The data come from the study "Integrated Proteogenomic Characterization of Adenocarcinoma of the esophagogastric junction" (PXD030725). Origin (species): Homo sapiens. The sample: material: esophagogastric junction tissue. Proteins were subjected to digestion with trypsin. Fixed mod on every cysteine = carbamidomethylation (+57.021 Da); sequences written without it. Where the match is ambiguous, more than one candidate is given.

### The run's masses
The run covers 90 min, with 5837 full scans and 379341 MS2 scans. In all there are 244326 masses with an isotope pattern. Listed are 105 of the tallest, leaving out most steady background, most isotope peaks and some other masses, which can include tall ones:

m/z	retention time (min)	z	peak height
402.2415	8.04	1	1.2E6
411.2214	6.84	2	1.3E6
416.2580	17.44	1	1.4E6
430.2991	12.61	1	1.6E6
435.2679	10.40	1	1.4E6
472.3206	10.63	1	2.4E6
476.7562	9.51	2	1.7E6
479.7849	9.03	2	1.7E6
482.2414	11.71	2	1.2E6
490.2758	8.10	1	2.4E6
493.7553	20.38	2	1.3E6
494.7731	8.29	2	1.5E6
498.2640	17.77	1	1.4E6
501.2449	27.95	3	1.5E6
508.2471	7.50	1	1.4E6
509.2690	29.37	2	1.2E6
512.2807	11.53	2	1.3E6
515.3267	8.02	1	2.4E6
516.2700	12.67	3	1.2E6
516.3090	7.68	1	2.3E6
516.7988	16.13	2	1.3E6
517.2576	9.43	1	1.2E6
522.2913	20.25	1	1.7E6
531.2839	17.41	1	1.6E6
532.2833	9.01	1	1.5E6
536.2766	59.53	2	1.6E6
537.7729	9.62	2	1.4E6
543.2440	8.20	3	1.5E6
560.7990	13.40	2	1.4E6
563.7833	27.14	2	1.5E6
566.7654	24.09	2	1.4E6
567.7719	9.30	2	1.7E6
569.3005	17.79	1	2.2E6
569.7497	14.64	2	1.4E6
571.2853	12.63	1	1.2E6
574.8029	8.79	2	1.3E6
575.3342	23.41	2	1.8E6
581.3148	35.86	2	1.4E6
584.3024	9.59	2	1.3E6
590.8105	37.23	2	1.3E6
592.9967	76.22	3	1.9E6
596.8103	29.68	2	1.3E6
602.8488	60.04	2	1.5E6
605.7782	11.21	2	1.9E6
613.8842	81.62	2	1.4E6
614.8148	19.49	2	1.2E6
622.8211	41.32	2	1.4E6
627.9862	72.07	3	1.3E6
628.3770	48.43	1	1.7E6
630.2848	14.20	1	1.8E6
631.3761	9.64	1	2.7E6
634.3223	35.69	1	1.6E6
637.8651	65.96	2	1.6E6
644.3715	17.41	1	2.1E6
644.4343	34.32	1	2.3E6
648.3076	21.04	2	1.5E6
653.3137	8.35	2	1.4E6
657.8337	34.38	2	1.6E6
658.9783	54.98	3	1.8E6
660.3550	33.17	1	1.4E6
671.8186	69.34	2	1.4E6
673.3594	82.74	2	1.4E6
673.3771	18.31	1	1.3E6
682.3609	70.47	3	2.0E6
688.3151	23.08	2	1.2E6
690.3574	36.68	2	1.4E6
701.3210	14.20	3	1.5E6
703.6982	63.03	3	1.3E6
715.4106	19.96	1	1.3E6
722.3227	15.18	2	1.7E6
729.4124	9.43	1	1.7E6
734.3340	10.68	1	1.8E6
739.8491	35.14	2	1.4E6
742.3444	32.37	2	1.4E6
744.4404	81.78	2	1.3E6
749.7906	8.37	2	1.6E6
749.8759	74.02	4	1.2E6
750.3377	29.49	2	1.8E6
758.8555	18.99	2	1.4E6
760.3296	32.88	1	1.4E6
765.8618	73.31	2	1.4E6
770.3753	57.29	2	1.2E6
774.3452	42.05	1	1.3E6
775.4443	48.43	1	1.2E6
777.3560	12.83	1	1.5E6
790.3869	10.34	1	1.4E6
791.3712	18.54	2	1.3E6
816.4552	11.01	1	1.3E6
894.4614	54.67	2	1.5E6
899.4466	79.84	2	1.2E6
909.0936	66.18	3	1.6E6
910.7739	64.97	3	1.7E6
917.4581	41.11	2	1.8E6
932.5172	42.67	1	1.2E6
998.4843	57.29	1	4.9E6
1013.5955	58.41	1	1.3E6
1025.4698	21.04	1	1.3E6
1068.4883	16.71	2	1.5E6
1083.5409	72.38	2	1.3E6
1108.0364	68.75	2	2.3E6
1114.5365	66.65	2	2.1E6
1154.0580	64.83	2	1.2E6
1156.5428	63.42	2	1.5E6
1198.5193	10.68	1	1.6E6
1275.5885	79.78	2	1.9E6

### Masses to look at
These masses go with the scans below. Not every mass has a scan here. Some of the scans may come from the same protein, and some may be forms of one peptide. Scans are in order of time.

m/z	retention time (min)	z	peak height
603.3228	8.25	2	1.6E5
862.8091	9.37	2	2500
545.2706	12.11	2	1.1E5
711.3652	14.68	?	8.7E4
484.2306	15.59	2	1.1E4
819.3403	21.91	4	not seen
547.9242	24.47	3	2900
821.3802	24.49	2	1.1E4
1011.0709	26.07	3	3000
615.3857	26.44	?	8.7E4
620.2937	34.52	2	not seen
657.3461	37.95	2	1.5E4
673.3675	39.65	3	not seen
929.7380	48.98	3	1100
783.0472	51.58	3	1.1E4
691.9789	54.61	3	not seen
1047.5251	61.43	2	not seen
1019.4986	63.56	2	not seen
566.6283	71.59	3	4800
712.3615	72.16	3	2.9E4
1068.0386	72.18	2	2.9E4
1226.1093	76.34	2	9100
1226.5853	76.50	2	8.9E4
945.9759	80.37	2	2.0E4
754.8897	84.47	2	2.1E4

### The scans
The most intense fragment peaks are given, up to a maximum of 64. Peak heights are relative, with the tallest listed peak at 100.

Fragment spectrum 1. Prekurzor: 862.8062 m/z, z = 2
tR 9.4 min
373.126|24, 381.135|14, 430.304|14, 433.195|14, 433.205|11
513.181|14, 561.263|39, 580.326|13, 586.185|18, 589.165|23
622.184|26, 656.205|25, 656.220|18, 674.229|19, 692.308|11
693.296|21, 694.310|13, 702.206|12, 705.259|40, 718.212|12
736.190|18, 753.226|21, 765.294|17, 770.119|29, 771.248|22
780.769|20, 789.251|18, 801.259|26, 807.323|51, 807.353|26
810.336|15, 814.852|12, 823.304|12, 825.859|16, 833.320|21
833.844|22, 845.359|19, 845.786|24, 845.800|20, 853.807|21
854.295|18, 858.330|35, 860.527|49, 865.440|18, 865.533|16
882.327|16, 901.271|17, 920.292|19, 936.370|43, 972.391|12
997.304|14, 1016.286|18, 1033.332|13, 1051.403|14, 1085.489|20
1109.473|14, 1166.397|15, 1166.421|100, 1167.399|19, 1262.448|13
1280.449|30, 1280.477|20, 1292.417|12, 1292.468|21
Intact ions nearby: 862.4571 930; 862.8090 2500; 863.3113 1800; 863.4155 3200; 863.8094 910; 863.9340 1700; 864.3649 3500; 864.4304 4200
Plausible peptides:
#1 EGEENDDEDMQEER: firm
Source protein: DNA-directed RNA polymerase I subunit RPA1 (POLR1A, O95602)
Peak assignments:
y9: 1166.421
y6: 807.323
y7: 936.370
y11(2+): 705.259
y4: 561.263
b7-18: 771.248
precursor-18(2+): 853.807
y10: 1280.477
b6: 674.229
b6-18: 656.220
b7: 789.251
precursor-17(2+): 854.295
b9-17: 1016.286
b8-17: 901.271
y8: 1051.403
b9: 1033.332
y10-18: 1262.448
b11: 1292.417
y3: 433.205
y5: 692.308

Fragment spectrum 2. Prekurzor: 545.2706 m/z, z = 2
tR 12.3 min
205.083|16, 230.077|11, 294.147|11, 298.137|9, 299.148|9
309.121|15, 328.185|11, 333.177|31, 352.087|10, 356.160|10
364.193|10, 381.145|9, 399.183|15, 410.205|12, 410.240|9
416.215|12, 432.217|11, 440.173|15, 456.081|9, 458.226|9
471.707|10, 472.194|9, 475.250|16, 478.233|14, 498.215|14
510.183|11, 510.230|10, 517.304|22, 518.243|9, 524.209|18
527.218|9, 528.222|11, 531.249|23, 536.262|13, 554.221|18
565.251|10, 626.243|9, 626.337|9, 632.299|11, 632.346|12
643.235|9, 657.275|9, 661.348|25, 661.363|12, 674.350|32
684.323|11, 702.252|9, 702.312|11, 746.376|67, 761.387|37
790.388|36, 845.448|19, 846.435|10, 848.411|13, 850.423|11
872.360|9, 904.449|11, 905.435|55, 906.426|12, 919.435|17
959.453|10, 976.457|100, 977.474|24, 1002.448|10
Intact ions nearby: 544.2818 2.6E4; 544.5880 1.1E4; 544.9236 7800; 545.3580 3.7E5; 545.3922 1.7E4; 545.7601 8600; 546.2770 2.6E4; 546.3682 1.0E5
Plausible peptides:
#1 IGEESVAAGEK: firm
Source protein: Inositol monophosphatase 1 (IMPA1, P29218)
Peak assignments:
y10: 976.457
y8: 790.388
y3: 333.177
y7: 661.348
y9: 919.435
y5: 475.250
b5-18: 498.215
precursor-18(2+): 536.262
y5-17: 458.226

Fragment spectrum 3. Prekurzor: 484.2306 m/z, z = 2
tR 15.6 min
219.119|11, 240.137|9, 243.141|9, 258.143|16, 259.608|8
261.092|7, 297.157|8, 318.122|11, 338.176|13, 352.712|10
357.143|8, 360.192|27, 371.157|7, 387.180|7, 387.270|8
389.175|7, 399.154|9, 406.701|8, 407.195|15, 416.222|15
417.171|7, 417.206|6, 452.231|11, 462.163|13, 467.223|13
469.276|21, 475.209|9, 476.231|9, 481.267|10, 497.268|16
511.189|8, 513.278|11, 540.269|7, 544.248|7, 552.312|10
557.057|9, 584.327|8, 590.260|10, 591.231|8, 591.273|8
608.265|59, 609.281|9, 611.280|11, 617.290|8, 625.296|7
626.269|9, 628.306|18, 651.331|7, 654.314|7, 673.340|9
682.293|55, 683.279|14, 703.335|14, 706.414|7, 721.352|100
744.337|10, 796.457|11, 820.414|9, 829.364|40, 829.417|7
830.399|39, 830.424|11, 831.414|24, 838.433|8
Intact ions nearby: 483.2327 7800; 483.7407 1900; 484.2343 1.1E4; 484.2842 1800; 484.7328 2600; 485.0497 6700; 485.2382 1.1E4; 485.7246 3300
Plausible peptides:
#1 M(ox)VLSNMEK: firm
Source protein: Inositol monophosphatase 1 (IMPA1, P29218)
Peak assignments:
y6: 721.352
y5: 608.265
b3: 360.192
b6-64: 628.306
b5-64: 497.268
y2-18: 258.143
y3: 407.195
y6-18: 703.335
internal SNME: 462.163
a2: 219.119
precursor-64(2+): 452.231
y5-18: 590.260
y7: 820.414
y5-17: 591.231
b5-17: 544.248
y3-18: 389.175

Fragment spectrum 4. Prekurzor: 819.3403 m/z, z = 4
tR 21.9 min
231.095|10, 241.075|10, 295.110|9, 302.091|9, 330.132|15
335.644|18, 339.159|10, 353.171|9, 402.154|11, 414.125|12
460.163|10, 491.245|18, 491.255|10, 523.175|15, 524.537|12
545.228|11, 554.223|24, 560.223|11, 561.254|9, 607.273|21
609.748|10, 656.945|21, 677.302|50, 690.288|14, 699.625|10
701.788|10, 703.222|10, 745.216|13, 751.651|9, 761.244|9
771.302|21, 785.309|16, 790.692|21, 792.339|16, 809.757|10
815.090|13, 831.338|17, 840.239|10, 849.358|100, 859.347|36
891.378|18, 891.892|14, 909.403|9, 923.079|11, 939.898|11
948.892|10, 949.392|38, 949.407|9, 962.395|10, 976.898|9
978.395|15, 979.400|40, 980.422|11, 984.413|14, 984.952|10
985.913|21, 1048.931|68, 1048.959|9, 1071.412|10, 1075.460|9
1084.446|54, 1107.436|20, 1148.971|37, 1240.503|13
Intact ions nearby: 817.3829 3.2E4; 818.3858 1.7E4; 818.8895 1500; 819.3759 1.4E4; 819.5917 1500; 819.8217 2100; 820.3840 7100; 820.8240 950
Plausible peptides:
#1 SRGEQEGDEEEEGHIVDAEAEEGDADASDAK: good
Source protein: DNA-directed RNA polymerase I subunit RPA1 (POLR1A, O95602)
Peak assignments:
y9: 849.358
b19(2+): 1048.931
b20(2+): 1084.446
y7: 677.302
b21(2+): 1148.971
b8: 859.347
y11(2+): 554.223
y11: 1107.436
b6-17(2+): 335.644
b16(2+): 891.378
y5: 491.245
y9-18: 831.338
y8: 792.339
b14(2+): 785.309
y10: 978.395
b18(2+): 984.413
precursor-17(4+): 815.090
b17-18(2+): 939.898
y11-18(2+): 545.228
b17(2+): 948.892
b19(3+): 699.625
y7(2+): 339.159
b20-18(2+): 1075.460

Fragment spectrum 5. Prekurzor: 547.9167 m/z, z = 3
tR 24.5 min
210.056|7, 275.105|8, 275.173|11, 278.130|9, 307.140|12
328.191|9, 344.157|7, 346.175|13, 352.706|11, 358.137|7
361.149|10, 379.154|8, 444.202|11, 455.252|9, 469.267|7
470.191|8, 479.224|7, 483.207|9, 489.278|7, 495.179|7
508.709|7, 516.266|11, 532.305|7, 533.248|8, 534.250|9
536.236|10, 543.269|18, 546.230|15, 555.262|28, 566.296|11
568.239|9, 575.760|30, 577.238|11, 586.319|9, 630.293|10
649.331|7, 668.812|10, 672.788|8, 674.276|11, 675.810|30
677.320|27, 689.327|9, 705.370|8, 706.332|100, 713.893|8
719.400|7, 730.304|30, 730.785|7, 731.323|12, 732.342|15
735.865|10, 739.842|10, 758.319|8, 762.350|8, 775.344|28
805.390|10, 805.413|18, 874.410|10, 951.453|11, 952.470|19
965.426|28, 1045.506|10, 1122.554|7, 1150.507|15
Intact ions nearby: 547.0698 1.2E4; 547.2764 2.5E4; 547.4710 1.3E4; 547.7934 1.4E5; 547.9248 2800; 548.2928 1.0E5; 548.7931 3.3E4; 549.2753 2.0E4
Plausible peptides:
#1 YQSLGQCVYVHCK: firm
Source protein: Phosphatidylglycerophosphatase and protein-tyrosine phosphatase 1 (PTPMT1, Q8WUK0)
Peak assignments:
y5: 706.332
y11(2+): 675.810
y9(2+): 575.760
y7: 965.426
b6: 677.320
y4: 543.269
y9: 1150.507
y2: 307.140
y12-17(2+): 731.323
y3: 444.202
b3-18: 361.149
y12(2+): 739.842
y6: 805.390
b2-17: 275.105
b3: 379.154
a6: 649.331

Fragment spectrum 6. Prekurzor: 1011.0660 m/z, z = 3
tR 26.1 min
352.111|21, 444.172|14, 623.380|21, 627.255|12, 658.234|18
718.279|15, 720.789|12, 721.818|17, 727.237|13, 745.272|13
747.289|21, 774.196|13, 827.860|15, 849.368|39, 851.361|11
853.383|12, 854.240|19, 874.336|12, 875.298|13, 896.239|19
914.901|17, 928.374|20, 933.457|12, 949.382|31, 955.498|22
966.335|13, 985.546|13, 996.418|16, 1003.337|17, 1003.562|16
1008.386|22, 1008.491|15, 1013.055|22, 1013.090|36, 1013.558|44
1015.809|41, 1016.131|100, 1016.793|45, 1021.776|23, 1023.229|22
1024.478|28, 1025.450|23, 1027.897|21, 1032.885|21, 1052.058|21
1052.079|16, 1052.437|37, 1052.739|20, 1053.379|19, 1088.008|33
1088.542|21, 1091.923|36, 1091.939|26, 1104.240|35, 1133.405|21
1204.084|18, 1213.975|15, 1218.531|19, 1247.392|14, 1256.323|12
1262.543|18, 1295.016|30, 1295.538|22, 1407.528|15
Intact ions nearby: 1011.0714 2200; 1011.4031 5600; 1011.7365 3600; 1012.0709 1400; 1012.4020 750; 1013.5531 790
Plausible peptides:
#1 GEQEGDEEEEGHIVDAEAEEGDADASDAK: good
Source protein: DNA-directed RNA polymerase I subunit RPA1 (POLR1A, O95602)
Peak assignments:
y9: 849.368
b20(2+): 1091.923
y15(2+): 747.289
b9: 1003.337
b27(2+): 1407.528
b4: 444.172
b7: 745.272
y17(2+): 853.383

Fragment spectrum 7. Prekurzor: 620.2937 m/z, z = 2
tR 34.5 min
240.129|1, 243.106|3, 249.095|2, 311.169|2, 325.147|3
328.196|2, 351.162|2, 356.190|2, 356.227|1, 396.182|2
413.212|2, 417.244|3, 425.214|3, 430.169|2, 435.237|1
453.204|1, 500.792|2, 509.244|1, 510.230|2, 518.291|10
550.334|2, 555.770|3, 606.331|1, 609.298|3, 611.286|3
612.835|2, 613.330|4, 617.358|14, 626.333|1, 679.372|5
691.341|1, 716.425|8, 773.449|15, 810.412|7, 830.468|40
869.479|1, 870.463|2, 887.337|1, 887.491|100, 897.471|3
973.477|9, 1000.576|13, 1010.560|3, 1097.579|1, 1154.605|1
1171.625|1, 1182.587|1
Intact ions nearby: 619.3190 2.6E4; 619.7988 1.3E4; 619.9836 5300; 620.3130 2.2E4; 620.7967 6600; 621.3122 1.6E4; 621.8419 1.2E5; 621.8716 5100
Plausible peptides:
#1 EHYMELVYR: good
Source protein: DNA-directed RNA polymerase I subunit RPA1 (POLR1A, O95602)
Peak assignments:
y7: 973.477
y6: 810.412
y5: 679.372
precursor-18(2+): 611.286
y8(2+): 555.770
y4: 550.334
b3: 430.169
b2-18: 249.095

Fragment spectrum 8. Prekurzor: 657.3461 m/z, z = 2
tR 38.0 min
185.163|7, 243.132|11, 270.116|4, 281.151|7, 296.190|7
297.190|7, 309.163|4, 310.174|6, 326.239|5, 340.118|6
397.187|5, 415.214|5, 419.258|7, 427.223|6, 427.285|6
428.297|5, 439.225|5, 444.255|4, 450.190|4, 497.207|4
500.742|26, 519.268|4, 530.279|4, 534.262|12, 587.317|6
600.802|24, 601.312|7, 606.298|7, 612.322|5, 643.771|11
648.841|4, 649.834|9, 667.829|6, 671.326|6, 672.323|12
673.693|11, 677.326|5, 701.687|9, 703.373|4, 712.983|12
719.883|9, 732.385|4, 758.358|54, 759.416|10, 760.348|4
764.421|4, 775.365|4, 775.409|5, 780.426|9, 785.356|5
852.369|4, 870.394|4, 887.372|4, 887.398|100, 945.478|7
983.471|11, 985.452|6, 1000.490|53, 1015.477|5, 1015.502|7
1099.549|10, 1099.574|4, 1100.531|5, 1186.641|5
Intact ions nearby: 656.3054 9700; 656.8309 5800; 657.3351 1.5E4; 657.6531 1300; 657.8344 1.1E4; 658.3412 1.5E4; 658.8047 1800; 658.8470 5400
Plausible peptides:
#1 LTVLESHDMLR: firm
Source protein: Ubiquitin-protein ligase E3B (UBE3B, Q7Z3V4)
Peak assignments:
y7: 887.398
y6: 758.358
y8: 1000.490
y8(2+): 500.742
y10(2+): 600.802
y4: 534.262
y8-17: 983.471
internal LE: 243.132
y9: 1099.549
b7: 780.426
b3-18: 296.190
y5: 671.326
b4: 427.285
b8-18(2+): 439.225
precursor-17(2+): 648.841

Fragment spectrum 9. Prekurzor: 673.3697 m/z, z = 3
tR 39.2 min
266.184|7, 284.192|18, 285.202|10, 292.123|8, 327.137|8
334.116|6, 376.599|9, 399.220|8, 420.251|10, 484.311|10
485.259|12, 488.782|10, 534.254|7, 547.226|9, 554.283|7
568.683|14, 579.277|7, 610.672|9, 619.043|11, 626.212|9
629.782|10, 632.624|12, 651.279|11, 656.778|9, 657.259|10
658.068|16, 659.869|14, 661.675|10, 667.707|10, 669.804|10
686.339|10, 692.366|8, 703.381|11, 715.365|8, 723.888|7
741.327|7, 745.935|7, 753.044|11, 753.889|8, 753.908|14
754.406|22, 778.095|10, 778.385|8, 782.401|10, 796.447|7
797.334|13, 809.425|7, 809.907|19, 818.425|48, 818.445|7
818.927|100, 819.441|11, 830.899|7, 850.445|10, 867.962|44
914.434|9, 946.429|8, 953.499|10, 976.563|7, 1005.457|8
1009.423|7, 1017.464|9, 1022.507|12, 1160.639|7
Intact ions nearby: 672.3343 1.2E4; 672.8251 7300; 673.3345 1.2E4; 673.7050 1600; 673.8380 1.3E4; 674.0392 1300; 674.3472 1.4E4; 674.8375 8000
Plausible peptides:
#1 LGLVETSSASPHVTHITIR: good
Source protein: Ubiquitin-protein ligase E3B (UBE3B, Q7Z3V4)
Peak assignments:
y15(2+): 818.425
y16(2+): 867.962
y14(2+) isotope: 754.406
y15-17(2+): 809.907
b3: 284.192
y14(2+): 753.908
y12(2+): 659.869
y13(2+): 703.381
y8(2+): 488.782
y7(2+): 420.251
precursor-17(3+): 667.707
internal GLVE: 399.220
y15-18(2+): 809.425
y8: 976.563
b3-18: 266.184
y10: 1160.639

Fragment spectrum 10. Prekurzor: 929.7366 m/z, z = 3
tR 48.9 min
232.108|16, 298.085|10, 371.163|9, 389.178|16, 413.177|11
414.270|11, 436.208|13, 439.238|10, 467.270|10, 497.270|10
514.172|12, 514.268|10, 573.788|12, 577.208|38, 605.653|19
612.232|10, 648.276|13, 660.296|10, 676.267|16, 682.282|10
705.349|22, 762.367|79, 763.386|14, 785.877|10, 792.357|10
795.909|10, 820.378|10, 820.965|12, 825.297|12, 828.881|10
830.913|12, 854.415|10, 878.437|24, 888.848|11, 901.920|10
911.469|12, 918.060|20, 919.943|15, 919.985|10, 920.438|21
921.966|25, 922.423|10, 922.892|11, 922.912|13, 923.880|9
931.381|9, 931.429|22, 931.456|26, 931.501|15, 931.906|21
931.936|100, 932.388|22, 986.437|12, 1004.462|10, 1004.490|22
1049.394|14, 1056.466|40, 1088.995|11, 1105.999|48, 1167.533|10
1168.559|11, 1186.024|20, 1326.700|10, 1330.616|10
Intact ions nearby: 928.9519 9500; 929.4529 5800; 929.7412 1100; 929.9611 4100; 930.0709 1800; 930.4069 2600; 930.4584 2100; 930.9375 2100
Plausible peptides:
#1 (pyro)-QGTFCVDCETYHTAASTLGSQGQTGK: tentative
Source protein: Mediator of RNA polymerase II transcription subunit 20 (MED20, Q9H944), if the peptide is right
Peak assignments:
y8: 762.367
y21(2+): 1105.999
y20(2+): 1056.466
b5: 577.208
y7: 705.349
y22(2+): 1186.024
b6: 676.267
a6: 648.276
y17(2+): 854.415

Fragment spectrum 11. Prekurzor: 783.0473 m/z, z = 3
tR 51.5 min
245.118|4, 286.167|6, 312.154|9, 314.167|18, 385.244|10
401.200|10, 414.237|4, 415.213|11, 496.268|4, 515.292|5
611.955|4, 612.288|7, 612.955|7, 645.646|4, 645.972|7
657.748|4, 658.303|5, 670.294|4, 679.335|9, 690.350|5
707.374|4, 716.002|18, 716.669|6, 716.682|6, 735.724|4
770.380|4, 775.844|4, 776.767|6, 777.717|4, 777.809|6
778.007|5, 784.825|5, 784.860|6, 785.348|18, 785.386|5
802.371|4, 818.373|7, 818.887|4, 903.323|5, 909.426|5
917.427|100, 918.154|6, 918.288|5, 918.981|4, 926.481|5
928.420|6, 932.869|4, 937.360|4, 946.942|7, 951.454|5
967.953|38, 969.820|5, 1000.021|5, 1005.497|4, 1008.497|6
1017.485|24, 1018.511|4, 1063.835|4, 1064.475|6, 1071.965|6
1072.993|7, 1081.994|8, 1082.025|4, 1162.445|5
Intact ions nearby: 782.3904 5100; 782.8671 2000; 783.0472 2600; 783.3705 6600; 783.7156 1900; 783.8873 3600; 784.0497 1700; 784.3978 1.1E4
Plausible peptides:
#1 ALEVTPTSSFLHHQMGLCYR: good
Source protein: Interferon-induced protein with tetratricopeptide repeats 5 (IFIT5, Q13325)
Peak assignments:
y15(2+): 917.427
y16(2+): 967.953
y17(2+): 1017.485
b3: 314.167
y18(2+): 1081.994
y18-18(2+): 1072.993
y13(2+): 818.373
y17-18(2+): 1008.497
y8: 1064.475
b5-18: 496.268
b18(2+): 1005.497

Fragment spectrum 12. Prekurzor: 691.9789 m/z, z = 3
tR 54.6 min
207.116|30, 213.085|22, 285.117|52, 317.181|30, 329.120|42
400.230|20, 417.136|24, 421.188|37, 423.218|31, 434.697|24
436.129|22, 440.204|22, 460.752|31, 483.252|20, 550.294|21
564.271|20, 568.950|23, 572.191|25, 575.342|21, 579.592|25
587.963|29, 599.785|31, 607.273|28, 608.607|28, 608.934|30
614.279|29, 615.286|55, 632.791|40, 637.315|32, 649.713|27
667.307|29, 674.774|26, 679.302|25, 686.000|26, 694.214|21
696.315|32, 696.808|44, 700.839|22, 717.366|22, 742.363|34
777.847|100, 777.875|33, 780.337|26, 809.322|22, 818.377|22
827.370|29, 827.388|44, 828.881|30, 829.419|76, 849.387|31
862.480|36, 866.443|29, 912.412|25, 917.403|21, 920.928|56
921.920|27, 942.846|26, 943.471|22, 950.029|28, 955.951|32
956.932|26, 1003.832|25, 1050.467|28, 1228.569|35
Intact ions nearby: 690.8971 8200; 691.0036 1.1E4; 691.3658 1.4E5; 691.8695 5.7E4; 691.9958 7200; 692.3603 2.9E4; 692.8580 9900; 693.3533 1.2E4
Plausible peptides:
#1 YAWVYYHMDQLEEAQK: fair
Source protein: Interferon-induced protein with tetratricopeptide repeats 5 (IFIT5, Q13325), if the peptide is right
Peak assignments:
y12(2+): 777.847
y13(2+): 827.388
b3: 421.188
y10: 1228.569
y15(2+): 955.951
y11(2+): 696.315
y7(2+): 423.218
a2: 207.116
y13-18(2+): 818.377
y6: 717.366

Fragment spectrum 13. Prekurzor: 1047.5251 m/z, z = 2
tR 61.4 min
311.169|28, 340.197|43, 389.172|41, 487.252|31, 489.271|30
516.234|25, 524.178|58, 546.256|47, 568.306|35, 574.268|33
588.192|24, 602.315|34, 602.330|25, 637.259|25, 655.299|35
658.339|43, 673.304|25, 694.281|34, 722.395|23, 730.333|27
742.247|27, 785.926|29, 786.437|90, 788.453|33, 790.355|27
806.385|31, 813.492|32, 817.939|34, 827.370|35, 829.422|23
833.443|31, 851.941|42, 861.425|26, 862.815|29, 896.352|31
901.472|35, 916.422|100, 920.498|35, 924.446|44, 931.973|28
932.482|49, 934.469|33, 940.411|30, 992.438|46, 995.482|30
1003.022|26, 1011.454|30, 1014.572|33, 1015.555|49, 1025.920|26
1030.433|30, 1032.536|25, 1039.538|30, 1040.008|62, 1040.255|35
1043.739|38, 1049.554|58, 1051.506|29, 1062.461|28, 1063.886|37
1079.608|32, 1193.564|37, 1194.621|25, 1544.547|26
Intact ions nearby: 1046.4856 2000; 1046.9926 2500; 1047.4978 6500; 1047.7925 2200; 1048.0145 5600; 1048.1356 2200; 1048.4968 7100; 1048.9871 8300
Plausible peptides:
#1 ACYELGCLLLDKPETVGR: good
Source protein: Tetratricopeptide repeat protein 39C (TTC39C, Q8N584)
Peak assignments:
y7: 786.437
b4: 524.178
b16(2+) isotope: 932.482
y6: 658.339
b10: 1193.564
y8: 901.472
b6: 694.281
y9: 1014.572
y14(2+): 785.926
b16(2+): 931.973
b9-18: 1062.461
b5: 637.259

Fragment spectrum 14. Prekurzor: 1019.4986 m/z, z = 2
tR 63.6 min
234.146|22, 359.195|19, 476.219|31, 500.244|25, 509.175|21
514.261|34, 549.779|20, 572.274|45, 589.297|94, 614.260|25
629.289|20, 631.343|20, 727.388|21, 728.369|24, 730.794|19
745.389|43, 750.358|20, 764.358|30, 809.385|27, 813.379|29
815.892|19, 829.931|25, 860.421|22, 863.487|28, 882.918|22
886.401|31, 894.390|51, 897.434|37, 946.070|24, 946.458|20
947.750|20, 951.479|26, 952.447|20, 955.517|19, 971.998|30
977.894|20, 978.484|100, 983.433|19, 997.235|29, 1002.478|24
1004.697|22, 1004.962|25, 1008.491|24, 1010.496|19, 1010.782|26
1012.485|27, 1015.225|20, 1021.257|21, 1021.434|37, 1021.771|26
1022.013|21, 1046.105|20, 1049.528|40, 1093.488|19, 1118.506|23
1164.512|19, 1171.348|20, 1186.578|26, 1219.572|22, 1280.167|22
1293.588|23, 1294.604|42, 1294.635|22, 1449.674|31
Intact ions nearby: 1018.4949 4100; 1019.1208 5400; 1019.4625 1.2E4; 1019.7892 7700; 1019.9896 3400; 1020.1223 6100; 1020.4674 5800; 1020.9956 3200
Plausible peptides:
#1 FVNDLGVDEAGIDQDGVFK: good
Source protein: Ubiquitin-protein ligase E3B (UBE3B, Q7Z3V4)
Peak assignments:
y9: 978.484
b5: 589.297
b5-17: 572.274
b7: 745.389
y10: 1049.528
b4: 476.219
y14: 1449.674
b7-17: 728.369
y12: 1293.588
b8: 860.421
b7-18: 727.388
b6-17: 629.289
precursor-18(2+): 1010.496

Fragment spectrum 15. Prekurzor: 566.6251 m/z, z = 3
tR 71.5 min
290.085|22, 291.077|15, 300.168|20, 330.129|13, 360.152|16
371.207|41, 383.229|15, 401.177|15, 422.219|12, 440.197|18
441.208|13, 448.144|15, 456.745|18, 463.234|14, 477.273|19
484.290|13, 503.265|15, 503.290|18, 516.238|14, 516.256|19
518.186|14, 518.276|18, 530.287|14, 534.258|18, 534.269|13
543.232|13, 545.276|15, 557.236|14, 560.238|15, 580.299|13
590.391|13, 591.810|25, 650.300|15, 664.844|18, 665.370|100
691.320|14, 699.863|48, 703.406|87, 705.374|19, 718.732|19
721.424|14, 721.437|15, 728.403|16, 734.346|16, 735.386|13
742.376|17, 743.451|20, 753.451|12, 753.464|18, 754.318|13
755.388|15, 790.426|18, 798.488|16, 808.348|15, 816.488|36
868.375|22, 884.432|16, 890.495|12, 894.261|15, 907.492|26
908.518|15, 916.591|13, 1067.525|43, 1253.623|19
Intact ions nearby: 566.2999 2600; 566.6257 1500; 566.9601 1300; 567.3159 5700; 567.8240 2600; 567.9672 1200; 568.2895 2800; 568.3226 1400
Plausible peptides:
#1 LWAFICELGPHGGLK: good
Source protein: Ubiquitin-protein ligase E3B (UBE3B, Q7Z3V4)
Peak assignments:
y7: 665.370
y13(2+): 699.863
y10: 1067.525
b3: 371.207
y9: 907.492
b2: 300.168
b4: 518.276
y10(2+): 534.269

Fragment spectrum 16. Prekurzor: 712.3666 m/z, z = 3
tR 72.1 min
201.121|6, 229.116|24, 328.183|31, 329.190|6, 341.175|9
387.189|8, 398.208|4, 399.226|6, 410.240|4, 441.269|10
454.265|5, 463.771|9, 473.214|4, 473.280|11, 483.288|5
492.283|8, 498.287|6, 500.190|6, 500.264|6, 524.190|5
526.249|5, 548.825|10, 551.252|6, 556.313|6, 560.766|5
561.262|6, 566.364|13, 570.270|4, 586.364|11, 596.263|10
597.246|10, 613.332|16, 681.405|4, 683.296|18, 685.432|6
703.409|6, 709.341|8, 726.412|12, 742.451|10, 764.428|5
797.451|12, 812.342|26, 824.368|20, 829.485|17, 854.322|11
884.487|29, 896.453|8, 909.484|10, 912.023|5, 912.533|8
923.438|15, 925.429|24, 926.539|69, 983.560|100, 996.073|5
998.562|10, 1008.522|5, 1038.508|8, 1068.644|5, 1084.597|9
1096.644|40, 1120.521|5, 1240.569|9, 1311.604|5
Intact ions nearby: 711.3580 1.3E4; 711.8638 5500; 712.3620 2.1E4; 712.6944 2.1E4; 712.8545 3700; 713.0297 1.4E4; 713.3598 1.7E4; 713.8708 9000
Plausible peptides:
#1 LCHNALDVQSLSALGFVYK: firm
Source protein: Interferon-induced protein with tetratricopeptide repeats 5 (IFIT5, Q13325)
Peak assignments:
internal LDV: 328.183
y8: 884.487
b7: 824.368
y5: 613.332
b8: 923.438
y6: 726.412
y7: 797.451
b5: 596.263
y10: 1084.597
b6: 709.341
y4: 556.313
b10-17(2+): 561.262
y7(2+): 399.226
b9(2+): 526.249
b10-18(2+): 560.766
b10-18: 1120.521
Probably mixed in: THTCPPCPAPELLGGPSVFLFPPKPK (4+), giving b4 500.190, y5 566.364, b5 597.246, b7 854.322

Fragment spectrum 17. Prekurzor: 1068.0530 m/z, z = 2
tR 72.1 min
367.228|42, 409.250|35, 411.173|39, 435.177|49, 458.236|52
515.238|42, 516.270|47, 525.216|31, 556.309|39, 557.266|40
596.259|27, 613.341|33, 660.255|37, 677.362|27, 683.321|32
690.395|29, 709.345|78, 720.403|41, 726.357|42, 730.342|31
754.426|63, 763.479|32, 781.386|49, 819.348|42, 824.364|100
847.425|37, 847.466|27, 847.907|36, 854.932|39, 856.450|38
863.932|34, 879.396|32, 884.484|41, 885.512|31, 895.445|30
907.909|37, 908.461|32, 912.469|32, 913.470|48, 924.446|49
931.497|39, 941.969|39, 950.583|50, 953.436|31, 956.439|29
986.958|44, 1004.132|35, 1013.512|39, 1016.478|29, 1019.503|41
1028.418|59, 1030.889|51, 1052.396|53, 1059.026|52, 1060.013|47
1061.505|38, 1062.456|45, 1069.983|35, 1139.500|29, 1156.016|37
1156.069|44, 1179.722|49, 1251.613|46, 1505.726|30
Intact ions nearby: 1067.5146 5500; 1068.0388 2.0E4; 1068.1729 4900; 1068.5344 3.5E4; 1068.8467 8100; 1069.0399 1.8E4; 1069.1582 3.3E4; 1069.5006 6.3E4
The same neutral mass as scan 16, in a different charge state and at about the same time. Shared peaks include that scan's b5, b6, b7, y4, y5 and y8.
Plausible peptides:
#1 LCHNALDVQSLSALGFVYK: firm
Source protein: Interferon-induced protein with tetratricopeptide repeats 5 (IFIT5, Q13325)
Peak assignments:
b7: 824.364
b6: 709.345
precursor-18(2+): 1059.026
b15-18(2+): 781.386
b17(2+): 913.470
b11: 1251.613
y8: 884.484
b16-18(2+): 854.932
y17(2+): 931.497
b3: 411.173
y4: 556.309
y3: 409.250
b16(2+): 863.932
y5: 613.341
b4: 525.216
b14-17: 1505.726
b5: 596.259

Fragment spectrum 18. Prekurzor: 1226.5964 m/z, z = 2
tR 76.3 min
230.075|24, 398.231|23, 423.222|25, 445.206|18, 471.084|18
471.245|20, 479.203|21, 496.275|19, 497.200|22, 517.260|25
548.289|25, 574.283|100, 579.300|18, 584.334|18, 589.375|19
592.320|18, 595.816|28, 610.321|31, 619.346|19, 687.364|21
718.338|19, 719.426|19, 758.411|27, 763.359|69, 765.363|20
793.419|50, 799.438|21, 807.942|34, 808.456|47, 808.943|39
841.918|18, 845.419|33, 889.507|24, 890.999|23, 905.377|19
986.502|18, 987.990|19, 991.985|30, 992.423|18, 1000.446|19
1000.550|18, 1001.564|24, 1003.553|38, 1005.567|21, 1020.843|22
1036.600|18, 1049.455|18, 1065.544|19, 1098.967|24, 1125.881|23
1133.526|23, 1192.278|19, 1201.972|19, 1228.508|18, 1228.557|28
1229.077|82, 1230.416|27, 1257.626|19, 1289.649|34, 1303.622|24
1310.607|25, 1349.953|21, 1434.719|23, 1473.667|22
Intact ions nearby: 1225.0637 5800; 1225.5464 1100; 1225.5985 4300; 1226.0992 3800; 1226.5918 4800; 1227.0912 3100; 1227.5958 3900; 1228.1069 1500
Plausible peptides:
#1 YLDSLGNPSAN(deam)GLYDLALGPADSK: good
Source protein: DNA-directed RNA polymerase I subunit RPA1 (POLR1A, O95602)
Peak assignments:
y6: 574.283
b7: 763.359
y17(2+): 845.419
y8: 758.411
y5: 517.260
b13: 1303.622
b11: 1133.526
y14: 1434.719
y7: 687.364
y10: 986.502

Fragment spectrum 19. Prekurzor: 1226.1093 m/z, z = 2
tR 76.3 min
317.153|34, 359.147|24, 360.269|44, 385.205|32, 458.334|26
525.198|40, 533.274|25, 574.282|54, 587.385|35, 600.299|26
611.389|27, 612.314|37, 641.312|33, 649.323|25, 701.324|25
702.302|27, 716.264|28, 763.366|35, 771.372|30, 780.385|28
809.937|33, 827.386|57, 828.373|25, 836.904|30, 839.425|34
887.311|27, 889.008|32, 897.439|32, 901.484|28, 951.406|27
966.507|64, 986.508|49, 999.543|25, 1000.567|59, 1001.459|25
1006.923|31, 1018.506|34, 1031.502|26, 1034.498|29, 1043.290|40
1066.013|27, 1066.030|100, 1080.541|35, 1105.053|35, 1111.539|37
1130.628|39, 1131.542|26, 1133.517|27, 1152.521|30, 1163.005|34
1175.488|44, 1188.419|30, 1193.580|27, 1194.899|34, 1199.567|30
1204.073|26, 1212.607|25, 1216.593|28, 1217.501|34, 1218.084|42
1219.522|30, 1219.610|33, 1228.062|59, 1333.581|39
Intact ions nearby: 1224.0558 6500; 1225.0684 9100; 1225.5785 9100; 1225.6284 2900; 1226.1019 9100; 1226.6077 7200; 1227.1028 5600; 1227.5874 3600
Against scan 18, this peptide measures about 0.97 Da lighter. Recurring here: that scan's b7, y6 and y10.
Plausible peptides:
#1 YLDSLGNPSANGLYDLALGPADSK: tentative
Source protein: DNA-directed RNA polymerase I subunit RPA1 (POLR1A, O95602), if the peptide is right
Peak assignments:
y6: 574.282
y10: 986.508
b7: 763.366
b6: 649.323
b10-17: 1001.459

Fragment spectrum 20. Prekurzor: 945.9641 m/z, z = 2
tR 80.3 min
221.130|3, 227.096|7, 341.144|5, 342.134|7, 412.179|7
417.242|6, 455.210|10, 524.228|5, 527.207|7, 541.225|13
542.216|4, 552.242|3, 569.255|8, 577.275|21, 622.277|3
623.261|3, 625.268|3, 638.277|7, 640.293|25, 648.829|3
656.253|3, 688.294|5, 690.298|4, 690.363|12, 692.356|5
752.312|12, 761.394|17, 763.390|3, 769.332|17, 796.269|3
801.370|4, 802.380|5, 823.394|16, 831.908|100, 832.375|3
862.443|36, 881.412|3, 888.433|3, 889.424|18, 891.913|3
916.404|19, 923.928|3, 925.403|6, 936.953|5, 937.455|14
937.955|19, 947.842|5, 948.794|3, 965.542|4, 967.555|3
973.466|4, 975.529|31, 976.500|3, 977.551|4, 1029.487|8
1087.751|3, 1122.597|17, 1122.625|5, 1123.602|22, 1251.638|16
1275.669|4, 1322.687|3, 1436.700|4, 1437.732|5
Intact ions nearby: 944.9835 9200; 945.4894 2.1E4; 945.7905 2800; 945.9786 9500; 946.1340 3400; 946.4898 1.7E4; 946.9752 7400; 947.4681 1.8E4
Plausible peptides:
#1 IDPENAEFLTALCELR: firm
Source protein: Interferon-induced protein with tetratricopeptide repeats 5 (IFIT5, Q13325)
Peak assignments:
y14(2+): 831.908
y7: 862.443
y8: 975.529
b6: 640.293
y9 isotope: 1123.602
y4: 577.275
b8: 916.404
precursor-17(2+) isotope: 937.955
y15(2+): 889.424
b7: 769.332
y6: 761.394
y9: 1122.597
y14-17(2+): 823.394
y10: 1251.638
precursor-17(2+): 937.455
internal PENAE: 541.225
b7-17: 752.312
y5: 690.363
b4: 455.210
b9: 1029.487
b5: 569.255
internal PENA: 412.179
y3: 417.242
precursor-18(2+): 936.953
internal PEN: 341.144
internal PENAEF: 688.294
b6-18: 622.277
b6-17: 623.261
y11: 1322.687

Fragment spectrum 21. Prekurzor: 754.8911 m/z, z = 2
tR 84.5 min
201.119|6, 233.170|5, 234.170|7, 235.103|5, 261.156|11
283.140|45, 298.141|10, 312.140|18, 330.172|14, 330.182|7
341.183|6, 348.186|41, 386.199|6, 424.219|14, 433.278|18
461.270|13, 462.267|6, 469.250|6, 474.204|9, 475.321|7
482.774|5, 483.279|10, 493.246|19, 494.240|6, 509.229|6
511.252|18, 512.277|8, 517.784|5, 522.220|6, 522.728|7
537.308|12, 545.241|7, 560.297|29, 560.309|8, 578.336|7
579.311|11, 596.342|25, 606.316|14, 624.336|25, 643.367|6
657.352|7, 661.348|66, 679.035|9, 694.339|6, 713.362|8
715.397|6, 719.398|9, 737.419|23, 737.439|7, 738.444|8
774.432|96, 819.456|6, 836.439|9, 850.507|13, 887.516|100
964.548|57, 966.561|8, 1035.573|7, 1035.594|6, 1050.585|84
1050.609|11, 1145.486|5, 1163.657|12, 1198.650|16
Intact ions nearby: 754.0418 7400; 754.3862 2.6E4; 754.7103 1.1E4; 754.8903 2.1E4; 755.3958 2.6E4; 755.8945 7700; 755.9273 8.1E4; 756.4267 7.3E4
Plausible peptides:
#1 QCGKAFRSASQLR: good
Source protein: Zinc finger protein 700 (ZNF700, Q9H0M5)
Peak assignments:
y8: 964.548
y10: 1163.657
b4: 474.204
y9: 1035.573
b5: 545.241
y8(2+): 482.774

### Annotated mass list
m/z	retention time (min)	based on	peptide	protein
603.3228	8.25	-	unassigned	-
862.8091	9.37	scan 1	EGEENDDEDMQEER	POLR1A
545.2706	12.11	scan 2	IGEESVAAGEK	IMPA1
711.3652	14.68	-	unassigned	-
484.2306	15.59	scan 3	M(ox)VLSNMEK	IMPA1
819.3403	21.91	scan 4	SRGEQEGDEEEEGHIVDAEAEEGDADASDAK	POLR1A
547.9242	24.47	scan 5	YQSLGQCVYVHCK	PTPMT1
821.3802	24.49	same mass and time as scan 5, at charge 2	YQSLGQCVYVHCK	PTPMT1
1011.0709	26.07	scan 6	GEQEGDEEEEGHIVDAEAEEGDADASDAK	POLR1A
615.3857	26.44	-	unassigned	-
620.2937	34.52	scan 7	EHYMELVYR	POLR1A
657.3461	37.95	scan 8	LTVLESHDMLR	UBE3B
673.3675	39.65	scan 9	LGLVETSSASPHVTHITIR	UBE3B
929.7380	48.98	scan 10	(pyro)-QGTFCVDCETYHTAASTLGSQGQTGK (uncertain)	MED20, if the peptide is right
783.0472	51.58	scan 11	ALEVTPTSSFLHHQMGLCYR	IFIT5
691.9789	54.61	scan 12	YAWVYYHMDQLEEAQK (uncertain)	IFIT5, if the peptide is right
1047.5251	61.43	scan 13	ACYELGCLLLDKPETVGR	TTC39C
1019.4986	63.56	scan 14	FVNDLGVDEAGIDQDGVFK	UBE3B
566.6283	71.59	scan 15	LWAFICELGPHGGLK	UBE3B
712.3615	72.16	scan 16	LCHNALDVQSLSALGFVYK	IFIT5
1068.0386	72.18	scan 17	LCHNALDVQSLSALGFVYK	IFIT5
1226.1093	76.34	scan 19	YLDSLGNPSANGLYDLALGPADSK (uncertain)	POLR1A, if the peptide is right
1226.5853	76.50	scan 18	YLDSLGNPSAN(deam)GLYDLALGPADSK	POLR1A
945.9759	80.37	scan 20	IDPENAEFLTALCELR	IFIT5
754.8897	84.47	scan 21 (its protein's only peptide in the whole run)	QCGKAFRSASQLR	ZNF700 (rests on one peptide)

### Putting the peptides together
- Scans 1, 4, 6, 7 and 18: 5 peptides of DNA-directed RNA polymerase I subunit RPA1 (POLR1A, O95602). These scans cover residues 38-61, 651-659, 1386-1416 and 1436-1449 of its 1720 residues. Scan 19 may belong here too.
- Scans 2 and 3: 2 peptides of Inositol monophosphatase 1 (IMPA1, P29218). These scans cover residues 68-78 and 174-181 of its 277 residues.
- Scans 8, 9, 14 and 15: 4 peptides of Ubiquitin-protein ligase E3B (UBE3B, Q7Z3V4). These scans cover residues 275-285, 495-509, 668-686 and 714-732 of its 1068 residues.
- Scans 11, 16, 17 and 20: 3 peptides of Interferon-induced protein with tetratricopeptide repeats 5 (IFIT5, Q13325). These scans cover residues 275-294, 428-446 and 464-479 of its 482 residues. Scan 12 may belong here too.